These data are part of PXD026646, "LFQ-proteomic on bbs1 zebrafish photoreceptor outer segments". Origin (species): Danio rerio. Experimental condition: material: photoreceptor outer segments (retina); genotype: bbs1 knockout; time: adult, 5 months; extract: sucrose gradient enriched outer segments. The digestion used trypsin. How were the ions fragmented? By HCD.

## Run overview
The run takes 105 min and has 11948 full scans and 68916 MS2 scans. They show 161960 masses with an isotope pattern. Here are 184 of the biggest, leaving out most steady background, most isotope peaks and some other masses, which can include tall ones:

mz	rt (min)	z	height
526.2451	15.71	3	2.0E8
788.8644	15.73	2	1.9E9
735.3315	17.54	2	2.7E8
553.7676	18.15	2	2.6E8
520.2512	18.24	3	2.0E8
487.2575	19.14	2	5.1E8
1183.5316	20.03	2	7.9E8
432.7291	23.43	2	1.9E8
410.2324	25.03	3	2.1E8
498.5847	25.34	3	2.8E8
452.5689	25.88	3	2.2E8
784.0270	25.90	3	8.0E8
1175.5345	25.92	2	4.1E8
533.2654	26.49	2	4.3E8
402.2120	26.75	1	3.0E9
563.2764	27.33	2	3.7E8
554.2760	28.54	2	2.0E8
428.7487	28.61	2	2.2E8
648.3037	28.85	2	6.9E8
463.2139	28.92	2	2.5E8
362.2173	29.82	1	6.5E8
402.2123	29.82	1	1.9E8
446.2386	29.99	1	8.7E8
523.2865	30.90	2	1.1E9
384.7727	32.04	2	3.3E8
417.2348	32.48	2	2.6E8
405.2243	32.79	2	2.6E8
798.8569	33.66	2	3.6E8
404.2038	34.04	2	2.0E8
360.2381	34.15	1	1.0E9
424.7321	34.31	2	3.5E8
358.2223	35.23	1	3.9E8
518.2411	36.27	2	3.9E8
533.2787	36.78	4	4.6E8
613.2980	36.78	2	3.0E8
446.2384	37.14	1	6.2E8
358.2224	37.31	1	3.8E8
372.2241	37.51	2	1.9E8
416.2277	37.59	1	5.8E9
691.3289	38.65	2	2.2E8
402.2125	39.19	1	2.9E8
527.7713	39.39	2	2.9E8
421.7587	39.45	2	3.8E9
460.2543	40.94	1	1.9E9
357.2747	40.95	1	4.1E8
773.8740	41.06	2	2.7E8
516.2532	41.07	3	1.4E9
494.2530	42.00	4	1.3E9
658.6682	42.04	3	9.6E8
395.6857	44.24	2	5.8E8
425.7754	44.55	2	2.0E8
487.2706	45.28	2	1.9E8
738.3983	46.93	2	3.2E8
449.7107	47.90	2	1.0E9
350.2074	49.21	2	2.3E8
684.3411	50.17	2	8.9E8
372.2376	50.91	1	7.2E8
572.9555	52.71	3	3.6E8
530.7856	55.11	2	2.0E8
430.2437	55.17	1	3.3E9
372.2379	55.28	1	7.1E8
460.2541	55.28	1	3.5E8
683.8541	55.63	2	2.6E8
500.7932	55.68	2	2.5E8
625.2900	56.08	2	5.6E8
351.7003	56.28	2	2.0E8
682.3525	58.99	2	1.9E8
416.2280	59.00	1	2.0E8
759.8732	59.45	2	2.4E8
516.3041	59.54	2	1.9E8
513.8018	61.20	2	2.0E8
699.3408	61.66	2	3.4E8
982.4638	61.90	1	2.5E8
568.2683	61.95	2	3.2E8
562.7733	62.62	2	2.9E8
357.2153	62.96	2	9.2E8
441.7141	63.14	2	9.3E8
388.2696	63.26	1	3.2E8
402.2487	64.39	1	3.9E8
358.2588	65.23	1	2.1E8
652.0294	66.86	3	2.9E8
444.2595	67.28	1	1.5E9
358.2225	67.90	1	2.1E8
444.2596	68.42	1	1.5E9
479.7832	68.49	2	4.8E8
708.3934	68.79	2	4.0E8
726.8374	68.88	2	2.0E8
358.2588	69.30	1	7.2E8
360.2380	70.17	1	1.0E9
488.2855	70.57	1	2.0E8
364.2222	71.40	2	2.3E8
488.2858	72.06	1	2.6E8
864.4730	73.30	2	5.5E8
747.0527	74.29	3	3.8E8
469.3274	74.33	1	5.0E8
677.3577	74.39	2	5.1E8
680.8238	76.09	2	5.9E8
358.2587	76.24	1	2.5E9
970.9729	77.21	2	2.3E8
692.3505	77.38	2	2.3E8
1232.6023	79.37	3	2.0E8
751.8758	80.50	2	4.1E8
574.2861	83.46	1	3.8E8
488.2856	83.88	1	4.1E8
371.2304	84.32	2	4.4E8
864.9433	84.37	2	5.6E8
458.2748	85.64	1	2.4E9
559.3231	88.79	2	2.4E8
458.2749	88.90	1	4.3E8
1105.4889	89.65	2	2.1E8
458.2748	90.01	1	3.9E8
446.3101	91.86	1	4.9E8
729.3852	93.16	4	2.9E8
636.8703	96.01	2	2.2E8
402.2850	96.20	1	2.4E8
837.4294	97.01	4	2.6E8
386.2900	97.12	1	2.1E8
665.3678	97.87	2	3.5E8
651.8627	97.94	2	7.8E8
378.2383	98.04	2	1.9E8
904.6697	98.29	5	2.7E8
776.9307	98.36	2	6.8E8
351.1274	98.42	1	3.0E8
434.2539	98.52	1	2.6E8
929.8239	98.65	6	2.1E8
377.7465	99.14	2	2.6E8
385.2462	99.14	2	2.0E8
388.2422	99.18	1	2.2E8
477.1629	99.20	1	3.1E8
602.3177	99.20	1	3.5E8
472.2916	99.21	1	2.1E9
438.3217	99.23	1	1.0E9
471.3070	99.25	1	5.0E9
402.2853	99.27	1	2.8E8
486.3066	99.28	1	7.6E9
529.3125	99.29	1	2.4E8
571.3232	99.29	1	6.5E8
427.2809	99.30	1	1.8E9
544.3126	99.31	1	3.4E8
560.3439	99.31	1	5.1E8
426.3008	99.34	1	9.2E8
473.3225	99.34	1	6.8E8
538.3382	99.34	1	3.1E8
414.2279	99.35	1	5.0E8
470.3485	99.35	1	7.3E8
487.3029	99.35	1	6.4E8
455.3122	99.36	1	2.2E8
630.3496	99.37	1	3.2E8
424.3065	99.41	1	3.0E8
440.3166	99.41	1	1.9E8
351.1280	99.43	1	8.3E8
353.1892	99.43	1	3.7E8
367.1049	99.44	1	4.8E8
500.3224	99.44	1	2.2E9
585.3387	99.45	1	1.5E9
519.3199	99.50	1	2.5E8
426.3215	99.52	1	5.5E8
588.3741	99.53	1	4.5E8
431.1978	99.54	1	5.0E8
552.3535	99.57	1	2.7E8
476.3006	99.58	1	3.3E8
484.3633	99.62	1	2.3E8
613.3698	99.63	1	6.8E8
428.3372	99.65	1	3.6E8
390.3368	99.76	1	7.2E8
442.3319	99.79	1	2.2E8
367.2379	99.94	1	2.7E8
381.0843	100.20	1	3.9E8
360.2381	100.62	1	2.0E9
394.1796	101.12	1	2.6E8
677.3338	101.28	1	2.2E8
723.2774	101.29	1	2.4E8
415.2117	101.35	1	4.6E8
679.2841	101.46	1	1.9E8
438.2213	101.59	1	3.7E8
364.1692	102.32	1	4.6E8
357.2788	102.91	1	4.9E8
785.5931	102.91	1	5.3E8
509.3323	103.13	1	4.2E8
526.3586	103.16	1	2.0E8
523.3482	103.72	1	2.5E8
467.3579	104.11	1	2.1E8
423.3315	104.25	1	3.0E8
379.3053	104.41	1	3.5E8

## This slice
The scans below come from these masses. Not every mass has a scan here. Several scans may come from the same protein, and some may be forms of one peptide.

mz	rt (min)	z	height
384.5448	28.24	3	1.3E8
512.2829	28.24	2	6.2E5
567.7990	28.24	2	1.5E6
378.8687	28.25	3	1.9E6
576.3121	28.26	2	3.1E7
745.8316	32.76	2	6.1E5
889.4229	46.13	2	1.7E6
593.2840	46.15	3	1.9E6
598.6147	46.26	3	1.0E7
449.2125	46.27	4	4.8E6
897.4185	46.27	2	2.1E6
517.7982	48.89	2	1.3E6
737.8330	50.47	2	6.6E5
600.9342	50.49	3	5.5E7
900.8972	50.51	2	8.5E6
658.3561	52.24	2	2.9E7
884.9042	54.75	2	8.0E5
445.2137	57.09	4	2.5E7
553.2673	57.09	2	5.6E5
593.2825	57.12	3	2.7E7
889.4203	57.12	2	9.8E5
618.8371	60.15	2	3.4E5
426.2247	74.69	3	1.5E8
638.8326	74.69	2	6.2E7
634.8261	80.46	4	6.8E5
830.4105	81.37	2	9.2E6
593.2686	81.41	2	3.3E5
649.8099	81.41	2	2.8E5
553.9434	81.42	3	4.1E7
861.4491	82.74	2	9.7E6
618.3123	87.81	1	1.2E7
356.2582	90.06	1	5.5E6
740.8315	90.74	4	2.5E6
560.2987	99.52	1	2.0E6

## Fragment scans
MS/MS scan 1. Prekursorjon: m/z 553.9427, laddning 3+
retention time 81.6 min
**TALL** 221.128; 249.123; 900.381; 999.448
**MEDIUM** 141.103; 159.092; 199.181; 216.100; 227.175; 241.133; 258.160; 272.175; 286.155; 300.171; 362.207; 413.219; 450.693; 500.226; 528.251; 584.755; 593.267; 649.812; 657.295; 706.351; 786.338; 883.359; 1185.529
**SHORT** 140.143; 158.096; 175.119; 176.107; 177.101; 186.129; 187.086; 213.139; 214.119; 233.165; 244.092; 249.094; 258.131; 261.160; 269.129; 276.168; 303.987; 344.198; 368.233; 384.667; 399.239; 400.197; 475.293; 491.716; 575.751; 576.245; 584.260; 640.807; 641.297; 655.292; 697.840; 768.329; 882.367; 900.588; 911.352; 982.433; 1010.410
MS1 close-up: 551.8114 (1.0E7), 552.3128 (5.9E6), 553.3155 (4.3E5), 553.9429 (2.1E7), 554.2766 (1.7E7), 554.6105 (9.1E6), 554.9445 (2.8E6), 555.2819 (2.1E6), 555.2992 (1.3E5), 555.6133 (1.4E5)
First choice: TFLIWVNEEDHTR (almost certain)
Marked peaks: 159.09: imm(W), 175.12: y1, 199.18: int(LI-28), 214.12: int(VN), 216.10: int(NE-28), 221.13: a2, 227.18: int(LI), 233.17: int(FL-28), 244.09: int(NE), 249.12: b2, 258.16: int(WV-28), 261.16: int(FL), 272.18: int(IW-28), 276.17: y2, 286.16: int(WV), 300.17: int(IW), 344.20: b3-18, 362.21: b3, 384.67: y6-18(2+), 399.24: int(IWV), 400.20: int(WVN), 450.69: y7(2+), 475.29: b4, 491.72: y8-17(2+), 500.23: y8(2+), 528.25: y4, 584.26: y9-18(2+), 584.76: y9-17(2+), 593.27: y9(2+), 640.81: y10-18(2+), 641.30: y10-17(2+), 649.81: y10(2+), 657.30: y5, 697.84: y11-17(2+), 706.35: y11(2+), 768.33: y6-18, 786.34: y6, 882.37: y7-18, 883.36: y7-17, 900.38: y7, 999.45: y8, 1185.53: y9

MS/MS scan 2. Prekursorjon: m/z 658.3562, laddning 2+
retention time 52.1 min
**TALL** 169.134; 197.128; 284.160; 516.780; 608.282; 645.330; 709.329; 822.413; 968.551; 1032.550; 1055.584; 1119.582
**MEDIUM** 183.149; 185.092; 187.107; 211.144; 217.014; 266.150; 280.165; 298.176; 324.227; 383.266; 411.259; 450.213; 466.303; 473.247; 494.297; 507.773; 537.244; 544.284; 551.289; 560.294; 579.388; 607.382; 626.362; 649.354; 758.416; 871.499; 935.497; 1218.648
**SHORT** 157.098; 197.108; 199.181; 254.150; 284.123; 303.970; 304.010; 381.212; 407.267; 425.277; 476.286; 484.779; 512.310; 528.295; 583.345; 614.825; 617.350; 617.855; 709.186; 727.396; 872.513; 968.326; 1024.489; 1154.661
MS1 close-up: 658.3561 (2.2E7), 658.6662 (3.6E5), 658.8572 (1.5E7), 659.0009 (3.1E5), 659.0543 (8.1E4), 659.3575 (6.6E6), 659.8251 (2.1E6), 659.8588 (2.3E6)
First choice: PVSPLLTASGM(+15.99)AR (almost certain)
Marked peaks: 157.10: int(SP-28), 169.13: a2, 183.15: int(PL-28), 185.09: int(SP), 187.11: int(VS), 197.13: b2, 211.14: int(PL), 266.15: b3-18, 280.17: int(SPL-18), 284.16: b3, 298.18: int(SPL), 324.23: int(PLL), 381.21: b4, 411.26: int(SPLL), 425.28: int(PLLT), 450.21: y4, 466.30: a5, 473.25: y5-64, 476.29: b5-18, 484.78: y10-64(2+), 494.30: b5, 507.77: y10-18(2+), 516.78: y10(2+), 528.30: y11-64(2+), 537.24: y5, 544.28: y6-64, 551.29: y11-18(2+), 560.29: y11(2+), 579.39: a6, 583.35: int(PLLTAS), 607.38: b6, 608.28: y6, 645.33: y7-64, 649.35: parent-18(2+), 709.33: y7, 758.42: y8-64, 822.41: y8, 871.50: y9-64, 935.50: y9, 968.55: y10-64, 1032.55: y10, 1055.58: y11-64, 1119.58: y11, 1218.65: y12

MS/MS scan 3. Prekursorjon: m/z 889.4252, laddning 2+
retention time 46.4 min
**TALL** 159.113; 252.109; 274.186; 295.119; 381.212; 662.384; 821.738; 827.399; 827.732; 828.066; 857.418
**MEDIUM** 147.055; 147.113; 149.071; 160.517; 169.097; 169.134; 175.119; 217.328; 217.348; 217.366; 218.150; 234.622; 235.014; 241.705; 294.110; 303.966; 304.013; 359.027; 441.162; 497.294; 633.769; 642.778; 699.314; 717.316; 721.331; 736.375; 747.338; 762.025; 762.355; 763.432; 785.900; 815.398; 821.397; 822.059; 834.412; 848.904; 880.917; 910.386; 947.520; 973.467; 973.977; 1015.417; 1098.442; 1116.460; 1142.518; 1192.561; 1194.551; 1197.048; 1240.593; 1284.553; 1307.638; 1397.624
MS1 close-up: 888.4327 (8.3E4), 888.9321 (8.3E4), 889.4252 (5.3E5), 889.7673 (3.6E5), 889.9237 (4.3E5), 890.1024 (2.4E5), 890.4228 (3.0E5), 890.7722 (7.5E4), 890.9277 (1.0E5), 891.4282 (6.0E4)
First choice: HNNC(+57.02)M(+15.99)ASALTPAIYAK (highly likely)
Marked peaks: 147.11: y1, 218.15: y2, 252.11: b2, 381.21: y3, 633.77: b12-18(2+), 642.78: b12(2+), 662.38: y6, 699.31: b13(2+), 763.43: y7, 857.42: parent-64(2+), 880.92: parent-17(2+), 1015.42: b9, 1098.44: b10-18, 1116.46: b10, 1284.55: b12, 1397.62: b13

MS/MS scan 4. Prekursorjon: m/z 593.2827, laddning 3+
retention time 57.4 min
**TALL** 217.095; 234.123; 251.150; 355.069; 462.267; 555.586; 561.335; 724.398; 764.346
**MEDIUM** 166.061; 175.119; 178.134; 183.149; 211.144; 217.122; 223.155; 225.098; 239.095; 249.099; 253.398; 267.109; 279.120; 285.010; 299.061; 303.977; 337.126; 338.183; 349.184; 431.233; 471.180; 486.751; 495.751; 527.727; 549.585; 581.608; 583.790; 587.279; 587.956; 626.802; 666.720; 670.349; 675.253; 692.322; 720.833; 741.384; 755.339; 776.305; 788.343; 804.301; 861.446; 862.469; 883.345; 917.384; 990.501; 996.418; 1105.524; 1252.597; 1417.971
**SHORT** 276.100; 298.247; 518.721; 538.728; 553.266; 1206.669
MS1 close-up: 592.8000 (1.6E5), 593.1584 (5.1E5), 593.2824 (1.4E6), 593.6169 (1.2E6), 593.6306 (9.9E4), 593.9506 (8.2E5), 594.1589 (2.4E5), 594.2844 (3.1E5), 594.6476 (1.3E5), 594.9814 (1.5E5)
First choice: LHSGMFDEHYVLSSR (almost certain)
Marked peaks: 175.12: y1, 223.16: a2, 225.10: int(HS), 249.10: int(EH-18), 251.15: b2, 267.11: int(EH), 276.10: int(SGM), 338.18: b3, 349.18: y3, 431.23: y7(2+), 462.27: y4, 486.75: y8-18(2+), 495.75: y8(2+), 518.72: b9-18(2+), 527.73: b9(2+), 553.27: y9(2+), 555.59: y14(3+), 561.34: y5, 587.28: parent-18(3+), 626.80: y10(2+), 692.32: y11(2+), 720.83: y12(2+), 724.40: y6, 755.34: y13-18(2+), 764.35: y13(2+), 788.34: b7, 917.38: b8, 990.50: y8, 1105.52: y9, 1252.60: y10

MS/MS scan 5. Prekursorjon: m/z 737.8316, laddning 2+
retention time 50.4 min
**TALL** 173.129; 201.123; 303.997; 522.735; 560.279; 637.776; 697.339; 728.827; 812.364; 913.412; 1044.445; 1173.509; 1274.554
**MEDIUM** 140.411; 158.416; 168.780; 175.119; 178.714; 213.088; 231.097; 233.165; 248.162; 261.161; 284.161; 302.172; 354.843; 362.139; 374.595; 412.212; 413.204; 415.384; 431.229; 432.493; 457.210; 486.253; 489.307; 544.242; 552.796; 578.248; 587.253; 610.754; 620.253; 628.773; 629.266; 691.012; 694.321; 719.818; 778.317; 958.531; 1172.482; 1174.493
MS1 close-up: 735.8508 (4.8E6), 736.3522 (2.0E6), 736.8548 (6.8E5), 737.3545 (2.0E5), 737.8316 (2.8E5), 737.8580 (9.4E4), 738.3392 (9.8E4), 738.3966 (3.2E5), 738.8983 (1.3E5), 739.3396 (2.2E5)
First choice: SLTEMTDHEQQR (almost certain)
Marked peaks: 173.13: a2, 175.12: y1, 201.12: b2, 213.09: int(TE-18), 231.10: int(TE), 284.16: b3-18, 302.17: b3, 362.14: int(TEM), 413.20: b4-18, 431.23: y3, 457.21: y7(2+), 522.74: y8(2+), 544.24: b5-18, 560.28: y4, 578.25: y9-18(2+), 587.25: y9(2+), 628.77: y10-18(2+), 629.27: y10-17(2+), 637.78: y10(2+), 694.32: y11(2+), 697.34: y5, 728.83: parent-18(2+), 778.32: b7, 812.36: y6, 913.41: y7, 1044.45: b9, 1172.48: b10, 1173.51: y9, 1274.55: y10

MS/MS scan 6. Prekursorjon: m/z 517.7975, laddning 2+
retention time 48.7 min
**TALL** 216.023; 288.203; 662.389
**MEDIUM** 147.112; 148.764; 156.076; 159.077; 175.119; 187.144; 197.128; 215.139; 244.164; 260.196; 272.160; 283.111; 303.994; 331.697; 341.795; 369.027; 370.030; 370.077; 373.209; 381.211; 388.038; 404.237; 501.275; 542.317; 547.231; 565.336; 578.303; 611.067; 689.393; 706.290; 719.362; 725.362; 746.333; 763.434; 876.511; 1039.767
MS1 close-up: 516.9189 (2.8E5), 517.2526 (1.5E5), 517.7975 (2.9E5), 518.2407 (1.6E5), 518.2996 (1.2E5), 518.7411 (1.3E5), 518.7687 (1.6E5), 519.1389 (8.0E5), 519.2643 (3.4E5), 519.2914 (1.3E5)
Relative to scan 3, the neutral mass is about 743.26 Da lighter. The peaks in common include scan 3's y1, y3, y6 and y7. Shifted by that mass: scan 3's b9 to 272.16 (b3 here), b10 to 373.21 (b4 here).
First choice: SALTPAIYAK (almost certain)
Marked peaks: 147.11: y1, 159.08: b2, 244.16: a3, 272.16: b3, 331.70: y6(2+), 373.21: b4, 381.21: y3, 565.34: y5, 662.39: y6, 763.43: y7, 876.51: y8

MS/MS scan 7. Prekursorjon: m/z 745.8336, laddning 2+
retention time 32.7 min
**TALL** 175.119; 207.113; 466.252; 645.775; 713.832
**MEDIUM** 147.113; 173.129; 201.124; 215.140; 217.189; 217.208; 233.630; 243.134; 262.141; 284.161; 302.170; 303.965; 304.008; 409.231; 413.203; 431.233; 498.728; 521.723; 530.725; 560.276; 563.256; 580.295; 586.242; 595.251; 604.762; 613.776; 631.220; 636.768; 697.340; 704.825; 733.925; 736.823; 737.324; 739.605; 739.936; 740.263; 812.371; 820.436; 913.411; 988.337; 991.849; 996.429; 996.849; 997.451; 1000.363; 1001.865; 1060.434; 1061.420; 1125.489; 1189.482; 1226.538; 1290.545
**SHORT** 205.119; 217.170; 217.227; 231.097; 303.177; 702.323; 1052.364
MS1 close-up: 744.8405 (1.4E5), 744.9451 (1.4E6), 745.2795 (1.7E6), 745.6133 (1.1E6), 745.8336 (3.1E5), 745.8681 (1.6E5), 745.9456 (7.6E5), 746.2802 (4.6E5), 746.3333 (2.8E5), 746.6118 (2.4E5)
Compared with scan 5, the neutral mass is about 16.00 Da heavier. Recurring here: scan 5's b2, b3, y1, y3, y4, y5, y6 and y7. Moved by the same mass, divided by the ion's charge: that scan's b9 to 1060.43, y9(2+) to 595.25, y10 to 1290.55, y10(2+) to 645.78, y11(2+) to 702.32.
First choice: SLTEM(+15.99)TDHEQQR (almost certain)
Marked peaks: 173.13: a2, 175.12: y1, 201.12: b2, 215.14: int(LT), 231.10: int(TE), 284.16: b3-18, 302.17: b3, 303.18: y2, 413.20: b4-18, 431.23: y3, 521.72: y8-18(2+), 530.73: b9(2+), 560.28: y4, 586.24: b10-17(2+), 595.25: y9(2+), 613.78: y10-64(2+), 636.77: y10-18(2+), 645.78: y10(2+), 697.34: y5, 702.32: y11(2+), 713.83: parent-64(2+), 736.82: parent-18(2+), 737.32: parent-17(2+), 812.37: y6, 913.41: y7, 996.43: b9-64, 1060.43: b9, 1125.49: y9-64, 1189.48: y9, 1226.54: y10-64, 1290.55: y10

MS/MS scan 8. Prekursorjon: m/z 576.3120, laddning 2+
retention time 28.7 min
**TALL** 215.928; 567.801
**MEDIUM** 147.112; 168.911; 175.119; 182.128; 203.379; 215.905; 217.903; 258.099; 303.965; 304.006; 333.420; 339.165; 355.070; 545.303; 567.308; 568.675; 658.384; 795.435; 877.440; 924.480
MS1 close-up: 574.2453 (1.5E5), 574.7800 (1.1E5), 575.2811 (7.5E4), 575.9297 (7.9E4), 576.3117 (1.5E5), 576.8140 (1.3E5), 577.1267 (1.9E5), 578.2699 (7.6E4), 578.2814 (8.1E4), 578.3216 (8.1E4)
First choice: QVEHLIQER (almost certain)
Marked peaks: 175.12: y1, 339.17: b3-18, 545.30: y4, 567.31: parent-18(2+), 567.80: parent-17(2+), 658.38: y5, 795.44: y6, 924.48: y7

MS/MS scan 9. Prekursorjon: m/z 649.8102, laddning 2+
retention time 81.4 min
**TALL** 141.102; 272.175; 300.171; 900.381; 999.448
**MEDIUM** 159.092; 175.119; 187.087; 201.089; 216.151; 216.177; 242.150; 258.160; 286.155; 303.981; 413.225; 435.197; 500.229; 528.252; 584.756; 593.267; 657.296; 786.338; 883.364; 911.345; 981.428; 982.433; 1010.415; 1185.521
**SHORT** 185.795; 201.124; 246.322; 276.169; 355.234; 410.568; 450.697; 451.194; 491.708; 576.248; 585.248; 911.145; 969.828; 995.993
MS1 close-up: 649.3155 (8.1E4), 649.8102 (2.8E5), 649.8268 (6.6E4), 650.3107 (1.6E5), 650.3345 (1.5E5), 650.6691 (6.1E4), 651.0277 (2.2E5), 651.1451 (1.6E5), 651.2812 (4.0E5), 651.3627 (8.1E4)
Against scan 1, this peptide measures about 361.20 Da lighter. The two peak together, so the shorter may have broken off the longer in the ion source. Shared peaks include scan 1's y5, y6, y7, y7(2+), y8, y8(2+), y9 and y9(2+).
First choice: IWVNEEDHTR (almost certain)
Marked peaks: 159.09: imm(W), 175.12: y1, 258.16: int(WV-28), 272.18: a2, 276.17: y2, 286.16: int(WV), 300.17: b2, 413.23: y3, 450.70: y7(2+), 451.19: y7(2+)+i, 500.23: y8(2+), 528.25: y4, 584.76: y9-17(2+), 593.27: y9(2+), 657.30: y5, 786.34: y6, 900.38: y7, 999.45: y8, 1185.52: y9

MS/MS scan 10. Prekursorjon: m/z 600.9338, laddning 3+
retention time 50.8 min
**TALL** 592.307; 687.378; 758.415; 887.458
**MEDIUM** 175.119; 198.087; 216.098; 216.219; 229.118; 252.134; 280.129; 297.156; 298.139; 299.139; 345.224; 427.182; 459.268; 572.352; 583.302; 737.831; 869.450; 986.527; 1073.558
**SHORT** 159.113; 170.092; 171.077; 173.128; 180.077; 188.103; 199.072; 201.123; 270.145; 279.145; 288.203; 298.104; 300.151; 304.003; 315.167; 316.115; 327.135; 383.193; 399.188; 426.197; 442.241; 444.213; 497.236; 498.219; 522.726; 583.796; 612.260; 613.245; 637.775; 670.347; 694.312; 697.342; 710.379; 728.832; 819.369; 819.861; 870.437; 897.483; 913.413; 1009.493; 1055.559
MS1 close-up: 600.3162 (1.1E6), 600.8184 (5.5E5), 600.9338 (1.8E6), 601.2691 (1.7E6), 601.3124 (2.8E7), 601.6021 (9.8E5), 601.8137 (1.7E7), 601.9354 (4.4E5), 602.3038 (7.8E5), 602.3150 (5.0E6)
Relative to scan 5, this peptide measures about 326.13 Da heavier. The two peak together, so the shorter may have broken off the longer in the ion source. Recurring here: that scan's y1, y5, y7, y8(2+), y10(2+) and y11(2+).
First choice: YYSLTEMTDHEQQR (highly likely)
Marked peaks: 175.12: y1, 299.14: a2, 327.14: b2, 522.73: y8(2+), 612.26: b10-18(2+), 637.78: y10(2+), 694.31: y11(2+), 697.34: y5, 728.83: y12-18(2+), 737.83: y12(2+), 819.37: y13(2+), 913.41: y7

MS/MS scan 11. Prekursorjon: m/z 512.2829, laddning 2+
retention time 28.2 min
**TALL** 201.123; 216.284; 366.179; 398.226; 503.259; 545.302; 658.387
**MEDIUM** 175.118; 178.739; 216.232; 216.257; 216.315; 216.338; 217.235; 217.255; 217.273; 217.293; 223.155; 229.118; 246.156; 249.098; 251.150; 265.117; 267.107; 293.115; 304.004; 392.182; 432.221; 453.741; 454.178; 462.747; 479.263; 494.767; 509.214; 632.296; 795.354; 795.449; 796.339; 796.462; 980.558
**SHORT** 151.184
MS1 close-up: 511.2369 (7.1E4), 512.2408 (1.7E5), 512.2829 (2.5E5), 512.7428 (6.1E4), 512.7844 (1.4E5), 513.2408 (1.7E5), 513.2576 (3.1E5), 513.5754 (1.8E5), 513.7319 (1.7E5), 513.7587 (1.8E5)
Against scan 8, the neutral mass is about 128.06 Da lighter. The two peak together, so the shorter may have broken off the longer in the ion source. The peaks in common include that scan's y1, y4, y5 and y6.
First choice: VEHLIQER (almost certain)
Marked peaks: 175.12: y1, 201.12: a2, 223.16: int(HL-28), 229.12: b2, 249.10: int(EH-18), 251.15: int(HL), 267.11: int(EH), 366.18: b3, 398.23: y6(2+), 432.22: y3, 453.74: y7-18(2+), 462.75: y7(2+), 479.26: b4, 545.30: y4, 658.39: y5, 795.45: y6

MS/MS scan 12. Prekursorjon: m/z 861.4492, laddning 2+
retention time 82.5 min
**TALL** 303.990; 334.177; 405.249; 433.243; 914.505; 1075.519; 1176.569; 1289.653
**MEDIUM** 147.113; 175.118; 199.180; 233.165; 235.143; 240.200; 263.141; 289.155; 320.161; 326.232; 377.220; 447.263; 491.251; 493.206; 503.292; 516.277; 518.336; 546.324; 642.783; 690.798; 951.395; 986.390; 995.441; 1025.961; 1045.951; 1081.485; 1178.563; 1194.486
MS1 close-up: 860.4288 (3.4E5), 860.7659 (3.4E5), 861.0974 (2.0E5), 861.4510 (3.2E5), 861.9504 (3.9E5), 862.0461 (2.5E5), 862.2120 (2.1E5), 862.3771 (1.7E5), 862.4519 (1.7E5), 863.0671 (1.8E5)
First choice: LGYVLTC(+57.02)PSN(+0.98)LGTGLR (more likely than not)
Marked peaks: 175.12: y1, 235.14: int(YV-28), 263.14: int(YV), 320.16: int(GYV), 334.18: b3, 405.25: a4, 433.24: b4, 503.29: y5, 518.34: a5, 546.32: b5, 1075.52: y10, 1176.57: y11, 1289.65: y12

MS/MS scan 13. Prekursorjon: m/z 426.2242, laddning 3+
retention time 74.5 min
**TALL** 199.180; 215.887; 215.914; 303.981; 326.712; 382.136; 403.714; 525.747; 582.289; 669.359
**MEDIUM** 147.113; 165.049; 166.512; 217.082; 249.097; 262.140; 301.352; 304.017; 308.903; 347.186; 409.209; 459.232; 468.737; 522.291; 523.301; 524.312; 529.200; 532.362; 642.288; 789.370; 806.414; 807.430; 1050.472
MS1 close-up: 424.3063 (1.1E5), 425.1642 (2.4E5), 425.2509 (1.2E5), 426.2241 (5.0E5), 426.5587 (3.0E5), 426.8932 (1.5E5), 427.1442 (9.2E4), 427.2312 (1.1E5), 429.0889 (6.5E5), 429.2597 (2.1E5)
First choice: LIDEHFLFDK (almost certain)
Marked peaks: 147.11: y1, 199.18: a2, 262.14: y2, 382.14: int(DEH), 403.71: y6(2+), 409.21: y3, 459.23: y7-18(2+), 522.29: y4, 525.75: y8(2+), 529.20: int(DEHF), 582.29: y9(2+), 669.36: y5, 806.41: y6, 1050.47: y8

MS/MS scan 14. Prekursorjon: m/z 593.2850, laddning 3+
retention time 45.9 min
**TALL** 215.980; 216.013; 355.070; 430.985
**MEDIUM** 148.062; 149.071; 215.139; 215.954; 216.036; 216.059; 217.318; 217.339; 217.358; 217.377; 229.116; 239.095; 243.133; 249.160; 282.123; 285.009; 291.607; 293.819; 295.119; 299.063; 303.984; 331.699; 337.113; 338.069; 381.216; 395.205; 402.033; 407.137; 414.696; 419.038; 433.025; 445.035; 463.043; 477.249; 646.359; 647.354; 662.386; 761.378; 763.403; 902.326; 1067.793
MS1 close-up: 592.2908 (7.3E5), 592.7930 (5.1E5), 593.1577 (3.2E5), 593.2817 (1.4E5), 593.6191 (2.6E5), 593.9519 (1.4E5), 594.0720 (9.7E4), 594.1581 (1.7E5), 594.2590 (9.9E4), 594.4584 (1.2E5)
Compared with scan 6, this peptide measures about 743.25 Da heavier. Shared peaks include scan 6's y3, y6 and y6(2+). Moved by the same mass: scan 6's b2 to 902.33 (b8 here).
First choice: HNNC(+57.02)M(+15.99)ASALTPAIYAK (highly likely)
Marked peaks: 331.70: y6(2+), 337.11: b5(2+), 381.22: y3, 407.14: b7-18(2+), 662.39: y6, 902.33: b8

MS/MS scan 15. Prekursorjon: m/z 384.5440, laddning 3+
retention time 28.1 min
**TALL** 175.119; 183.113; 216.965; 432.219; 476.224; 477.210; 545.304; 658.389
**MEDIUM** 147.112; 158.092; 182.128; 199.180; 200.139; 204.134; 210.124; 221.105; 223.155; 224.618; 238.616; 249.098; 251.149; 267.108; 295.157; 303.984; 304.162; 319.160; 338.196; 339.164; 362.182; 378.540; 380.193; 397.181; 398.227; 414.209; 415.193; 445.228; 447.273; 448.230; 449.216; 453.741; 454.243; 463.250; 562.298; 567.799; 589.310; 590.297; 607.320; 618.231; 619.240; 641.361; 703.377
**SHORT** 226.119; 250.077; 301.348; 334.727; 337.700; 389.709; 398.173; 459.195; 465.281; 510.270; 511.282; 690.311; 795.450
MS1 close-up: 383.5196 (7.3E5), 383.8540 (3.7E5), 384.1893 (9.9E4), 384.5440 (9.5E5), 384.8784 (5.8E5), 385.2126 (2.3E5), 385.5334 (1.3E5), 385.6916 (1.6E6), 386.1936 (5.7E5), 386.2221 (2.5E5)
The same neutral mass as scan 8, at another charge. Shared peaks include that scan's y1, y4, y5 and y6.
First choice: QVEHLIQER (almost certain)
Marked peaks: 158.09: y1-17, 175.12: y1, 200.14: a2, 210.12: b2-18, 223.16: int(HL-28), 238.62: b4-18(2+), 249.10: int(EH-18), 251.15: int(HL), 267.11: int(EH), 295.16: b5-18(2+), 304.16: y2, 339.16: b3-18, 362.18: int(EHL-18), 378.54: parent-18(3+), 380.19: int(EHL), 398.23: y6(2+), 414.21: y3-18, 415.19: y3-17, 432.22: y3, 453.74: y7-18(2+), 454.24: y7-18(2+)+i, 476.22: b4-18, 477.21: b4-17, 545.30: y4, 589.31: b5-18, 590.30: b5-17, 607.32: b5, 641.36: y5-17, 658.39: y5, 703.38: b6-17, 795.45: y6

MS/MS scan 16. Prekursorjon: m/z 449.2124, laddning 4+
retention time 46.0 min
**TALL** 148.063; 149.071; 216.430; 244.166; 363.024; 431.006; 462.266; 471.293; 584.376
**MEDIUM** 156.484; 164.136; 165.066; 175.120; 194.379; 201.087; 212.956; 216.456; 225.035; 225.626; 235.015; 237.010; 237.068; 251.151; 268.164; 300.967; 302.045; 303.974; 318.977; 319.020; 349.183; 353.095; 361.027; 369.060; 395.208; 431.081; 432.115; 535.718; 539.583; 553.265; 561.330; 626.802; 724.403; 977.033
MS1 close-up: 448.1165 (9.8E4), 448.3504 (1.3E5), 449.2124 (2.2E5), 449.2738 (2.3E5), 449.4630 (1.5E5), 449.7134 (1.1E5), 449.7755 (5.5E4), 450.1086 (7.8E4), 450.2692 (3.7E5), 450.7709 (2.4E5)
Relative to scan 4, this peptide measures about 15.99 Da heavier. The peaks in common include that scan's b2, y1, y3, y4, y5, y6, y9(2+) and y10(2+). Moved by the same mass, divided by the ion's charge: scan 4's b9(2+) to 535.72.
First choice: LHSGM(+15.99)FDEHYVLSSR (almost certain)
Marked peaks: 175.12: y1, 251.15: b2, 349.18: y3, 395.21: b4, 462.27: y4, 535.72: b9(2+), 553.27: y9(2+), 561.33: y5, 626.80: y10(2+), 724.40: y6

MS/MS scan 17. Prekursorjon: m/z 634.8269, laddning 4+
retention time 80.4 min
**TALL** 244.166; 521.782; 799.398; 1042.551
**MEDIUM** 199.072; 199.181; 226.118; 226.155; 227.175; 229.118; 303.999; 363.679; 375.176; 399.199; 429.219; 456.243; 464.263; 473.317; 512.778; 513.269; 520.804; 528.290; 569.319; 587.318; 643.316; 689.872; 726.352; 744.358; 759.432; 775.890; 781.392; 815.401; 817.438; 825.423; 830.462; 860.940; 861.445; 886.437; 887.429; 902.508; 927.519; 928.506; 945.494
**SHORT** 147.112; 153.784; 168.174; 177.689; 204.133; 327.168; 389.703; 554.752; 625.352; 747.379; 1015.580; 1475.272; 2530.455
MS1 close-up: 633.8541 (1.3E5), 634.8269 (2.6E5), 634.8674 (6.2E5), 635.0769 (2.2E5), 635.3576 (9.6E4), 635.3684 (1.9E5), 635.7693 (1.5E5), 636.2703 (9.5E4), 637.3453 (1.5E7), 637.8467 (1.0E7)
First choice: RGTGGVDTAAVGDTFDISNLDRLGK via the M+1 peak (almost certain)
Marked peaks: 147.11: y1, 204.13: y2, 363.68: b8-18(2+), 399.20: b9-18(2+), 429.22: b5, 473.32: y4, 528.29: b6, 643.32: b7, 689.87: y12(2+), 726.35: b8-18, 744.36: b8, 747.38: y13(2+), 775.89: y14(2+), 815.40: b9, 825.42: y15(2+), 860.94: y16(2+), 861.45: y16(2+)+i, 886.44: b10, 902.51: y8, 1015.58: y9

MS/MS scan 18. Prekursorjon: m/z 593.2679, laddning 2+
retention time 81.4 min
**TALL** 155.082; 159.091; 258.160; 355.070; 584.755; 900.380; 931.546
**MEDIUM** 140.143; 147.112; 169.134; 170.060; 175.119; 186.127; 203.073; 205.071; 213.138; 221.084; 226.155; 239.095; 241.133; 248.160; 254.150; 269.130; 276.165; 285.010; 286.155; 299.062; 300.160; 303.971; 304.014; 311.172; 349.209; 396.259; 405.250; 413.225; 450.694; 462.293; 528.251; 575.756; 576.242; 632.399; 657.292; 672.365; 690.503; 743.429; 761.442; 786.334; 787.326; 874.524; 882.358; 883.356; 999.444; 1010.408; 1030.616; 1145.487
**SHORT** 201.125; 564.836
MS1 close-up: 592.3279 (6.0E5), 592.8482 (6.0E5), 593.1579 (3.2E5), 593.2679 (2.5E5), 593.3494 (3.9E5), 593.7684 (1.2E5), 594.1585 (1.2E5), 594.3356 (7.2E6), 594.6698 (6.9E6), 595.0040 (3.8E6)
Relative to scan 9, this peptide measures about 113.08 Da lighter. The two peak together, so the shorter may have broken off the longer in the ion source. Shared peaks include scan 9's y2, y3, y4, y5, y6, y7, y7(2+) and y8.
First choice: WVNEEDHTR (almost certain)
Marked peaks: 159.09: imm(W), 175.12: y1, 258.16: a2, 276.17: y2, 286.16: b2, 413.23: y3, 450.69: y7(2+), 528.25: y4, 584.76: parent-17(2+), 657.29: y5, 786.33: y6, 882.36: y7-18, 883.36: y7-17, 900.38: y7, 999.44: y8

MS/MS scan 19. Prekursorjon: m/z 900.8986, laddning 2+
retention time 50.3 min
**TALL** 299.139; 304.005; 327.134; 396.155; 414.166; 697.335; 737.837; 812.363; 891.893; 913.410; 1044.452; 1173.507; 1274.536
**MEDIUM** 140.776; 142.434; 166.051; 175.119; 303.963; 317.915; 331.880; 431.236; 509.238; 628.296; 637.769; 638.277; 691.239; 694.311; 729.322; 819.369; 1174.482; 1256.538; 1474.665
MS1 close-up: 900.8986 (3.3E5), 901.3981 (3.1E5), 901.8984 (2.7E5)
Same neutral mass as scan 10, in a different charge state and at about the same time. Recurring here: scan 10's b2, y1, y5, y7, y10(2+), y11(2+), y12(2+) and y13(2+).
First choice: YYSLTEMTDHEQQR (almost certain)
Marked peaks: 175.12: y1, 299.14: a2, 327.13: b2, 396.16: b3-18, 414.17: b3, 431.24: y3, 509.24: b4-18, 628.30: b5, 637.77: y10(2+), 638.28: y10(2+)+i, 694.31: y11(2+), 697.34: y5, 729.32: y12-17(2+), 737.84: y12(2+), 812.36: y6, 819.37: y13(2+), 891.89: parent-18(2+), 913.41: y7, 1044.45: y8, 1173.51: y9, 1256.54: y10-18, 1274.54: y10, 1474.67: y12

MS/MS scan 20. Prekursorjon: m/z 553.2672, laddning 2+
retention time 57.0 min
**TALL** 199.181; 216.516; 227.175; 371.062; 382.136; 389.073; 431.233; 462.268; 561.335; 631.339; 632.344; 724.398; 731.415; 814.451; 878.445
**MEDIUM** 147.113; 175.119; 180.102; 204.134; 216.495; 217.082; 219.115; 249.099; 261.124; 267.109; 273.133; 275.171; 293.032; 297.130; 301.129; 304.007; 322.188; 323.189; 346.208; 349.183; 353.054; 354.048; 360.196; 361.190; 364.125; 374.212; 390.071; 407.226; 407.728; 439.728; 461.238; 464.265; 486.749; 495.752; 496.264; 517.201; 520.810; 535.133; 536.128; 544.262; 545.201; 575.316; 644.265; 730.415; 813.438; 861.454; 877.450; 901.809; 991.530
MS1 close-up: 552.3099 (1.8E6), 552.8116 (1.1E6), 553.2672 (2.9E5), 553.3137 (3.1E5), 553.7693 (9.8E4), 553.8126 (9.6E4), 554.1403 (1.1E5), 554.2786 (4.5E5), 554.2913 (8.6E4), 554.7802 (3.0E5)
Against scan 4, this peptide measures about 672.31 Da lighter. The two peak together, so the shorter may have broken off the longer in the ion source. Recurring here: that scan's y1, y3, y4, y5, y6, y7(2+) and y8(2+).
First choice: DEHYVLSSR (almost certain)
Marked peaks: 175.12: y1, 217.08: a2, 349.18: y3, 364.13: b3-18, 382.14: b3, 431.23: y7(2+), 462.27: y4, 486.75: y8-18(2+), 495.75: y8(2+), 517.20: a4, 544.26: parent-18(2+), 545.20: b4, 561.34: y5, 644.27: b5, 724.40: y6, 861.45: y7

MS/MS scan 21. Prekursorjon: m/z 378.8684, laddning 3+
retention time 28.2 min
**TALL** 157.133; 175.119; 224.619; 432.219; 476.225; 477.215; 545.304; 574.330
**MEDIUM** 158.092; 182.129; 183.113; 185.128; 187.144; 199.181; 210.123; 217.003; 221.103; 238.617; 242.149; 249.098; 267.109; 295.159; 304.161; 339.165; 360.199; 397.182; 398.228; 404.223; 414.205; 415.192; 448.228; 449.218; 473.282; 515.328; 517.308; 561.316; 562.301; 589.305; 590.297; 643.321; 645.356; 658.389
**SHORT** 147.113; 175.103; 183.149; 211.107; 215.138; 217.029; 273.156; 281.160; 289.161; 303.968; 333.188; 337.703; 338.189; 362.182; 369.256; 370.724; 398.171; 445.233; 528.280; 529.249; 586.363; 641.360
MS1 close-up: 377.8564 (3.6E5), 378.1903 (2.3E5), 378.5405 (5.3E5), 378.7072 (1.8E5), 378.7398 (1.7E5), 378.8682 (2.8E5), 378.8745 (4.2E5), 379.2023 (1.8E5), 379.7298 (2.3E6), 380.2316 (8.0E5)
Against scan 8, this peptide measures about 17.03 Da lighter. Recurring here: scan 8's y1, y4 and y5.
First choice: (-17.03)-QVEHLIQER (almost certain)
Marked peaks: 158.09: y1-17, 175.12: y1, 183.11: a2, 211.11: b2, 273.16: y4(2+), 304.16: y2, 398.23: y6(2+), 414.21: y3-18, 415.19: y3-17, 432.22: y3, 528.28: y4-17, 545.30: y4, 562.30: a5, 590.30: b5, 641.36: y5-17, 658.39: y5

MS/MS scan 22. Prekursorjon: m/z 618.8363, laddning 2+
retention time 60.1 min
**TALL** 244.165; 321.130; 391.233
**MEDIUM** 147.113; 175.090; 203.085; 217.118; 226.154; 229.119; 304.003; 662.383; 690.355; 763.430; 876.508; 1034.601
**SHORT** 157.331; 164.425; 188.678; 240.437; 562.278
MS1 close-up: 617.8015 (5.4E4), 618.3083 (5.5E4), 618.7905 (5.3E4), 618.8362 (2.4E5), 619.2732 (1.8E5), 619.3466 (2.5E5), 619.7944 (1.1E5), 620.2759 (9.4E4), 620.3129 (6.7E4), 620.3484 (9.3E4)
Relative to scan 6, this peptide measures about 202.08 Da heavier. Shared peaks include that scan's y1, y6, y7 and y8.
First choice: MASALTPAIYAK (highly likely)
Marked peaks: 147.11: y1, 175.09: a2, 203.09: b2, 662.38: y6, 763.43: y7, 876.51: y8, 1034.60: y10

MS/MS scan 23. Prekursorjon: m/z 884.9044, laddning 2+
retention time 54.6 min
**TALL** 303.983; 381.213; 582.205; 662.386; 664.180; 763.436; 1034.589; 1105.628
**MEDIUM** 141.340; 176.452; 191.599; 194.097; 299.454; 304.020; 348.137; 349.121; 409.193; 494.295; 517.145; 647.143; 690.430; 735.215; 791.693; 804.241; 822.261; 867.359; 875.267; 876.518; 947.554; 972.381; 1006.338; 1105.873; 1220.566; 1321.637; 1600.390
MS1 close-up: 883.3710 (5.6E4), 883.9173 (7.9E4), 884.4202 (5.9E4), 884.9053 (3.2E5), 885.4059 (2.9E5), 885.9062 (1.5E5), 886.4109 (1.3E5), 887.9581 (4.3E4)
Compared with scan 3, this peptide measures about 9.04 Da lighter. Recurring here: scan 3's y3, y6 and y7.
First choice: HNNC(+47.98)M(+15.99)ASALTPAIYAK (highly likely)
Marked peaks: 348.14: b3-18, 349.12: b3-17, 381.21: y3, 494.30: y4, 517.15: b4, 662.39: y6, 664.18: b5, 735.22: b6, 763.44: y7, 804.24: b7-18, 875.27: b8-18, 876.52: y8, 947.55: y9, 1034.59: y10, 1105.63: y11

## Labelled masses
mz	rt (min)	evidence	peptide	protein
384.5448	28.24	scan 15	QVEHLIQER	ckmt2a
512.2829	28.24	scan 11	VEHLIQER	ckmt2a
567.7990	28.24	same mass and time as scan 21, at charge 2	(-17.03)-QVEHLIQER	ckmt2a
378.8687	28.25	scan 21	(-17.03)-QVEHLIQER	ckmt2a
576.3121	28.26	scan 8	QVEHLIQER	ckmt2a
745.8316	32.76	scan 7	SLTEM(+15.99)TDHEQQR	ckmt2a
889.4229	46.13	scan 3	HNNC(+57.02)M(+15.99)ASALTPAIYAK	ckmt2a
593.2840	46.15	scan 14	HNNC(+57.02)M(+15.99)ASALTPAIYAK	ckmt2a
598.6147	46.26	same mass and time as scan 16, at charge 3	LHSGM(+15.99)FDEHYVLSSR	ckmt2a
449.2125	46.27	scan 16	LHSGM(+15.99)FDEHYVLSSR	ckmt2a
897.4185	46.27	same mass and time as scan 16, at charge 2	LHSGM(+15.99)FDEHYVLSSR	ckmt2a
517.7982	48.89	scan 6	SALTPAIYAK	ckmt2a
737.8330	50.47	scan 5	SLTEMTDHEQQR	ckmt2a
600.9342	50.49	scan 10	YYSLTEMTDHEQQR	ckmt2a
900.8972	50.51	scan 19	YYSLTEMTDHEQQR	ckmt2a
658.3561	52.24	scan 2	PVSPLLTASGM(+15.99)AR	ckmt2a
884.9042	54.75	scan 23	HNNC(+47.98)M(+15.99)ASALTPAIYAK	ckmt2a
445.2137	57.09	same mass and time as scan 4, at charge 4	LHSGMFDEHYVLSSR	ckmt2a
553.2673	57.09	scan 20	DEHYVLSSR	ckmt2a
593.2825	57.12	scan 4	LHSGMFDEHYVLSSR	ckmt2a
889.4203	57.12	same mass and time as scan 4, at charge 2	LHSGMFDEHYVLSSR	ckmt2a
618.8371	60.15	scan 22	MASALTPAIYAK	ckmt2a
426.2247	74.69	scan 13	LIDEHFLFDK	ckmt2a
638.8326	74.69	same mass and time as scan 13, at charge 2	LIDEHFLFDK	ckmt2a
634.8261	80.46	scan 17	RGTGGVDTAAVGDTFDISNLDRLGK via the M+1 peak	ckmt2a
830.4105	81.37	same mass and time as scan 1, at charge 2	TFLIWVNEEDHTR	ckmt2a
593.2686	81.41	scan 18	WVNEEDHTR	ckmt2a
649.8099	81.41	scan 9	IWVNEEDHTR	ckmt2a
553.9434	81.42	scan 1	TFLIWVNEEDHTR	ckmt2a
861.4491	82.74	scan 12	LGYVLTC(+57.02)PSN(+0.98)LGTGLR (uncertain)	ckmt2a, if the peptide is right
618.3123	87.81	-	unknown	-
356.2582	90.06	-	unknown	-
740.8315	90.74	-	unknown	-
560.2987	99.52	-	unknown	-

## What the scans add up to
- Scans 1, 2, 3, 4, 5, 6, 7, 8, 9, 10, 11, 13, 14, 15, 16, 17, 18, 19, 20, 21, 22 and 23: 15 peptides of Creatine kinase S-type, mitochondrial (ckmt2a, A0A0R4IFJ7). These scans cover residues 59-74, 149-163, 206-242, 257-269, 292-300 and 353-377 of its 417 residues. Scan 12 may belong here too.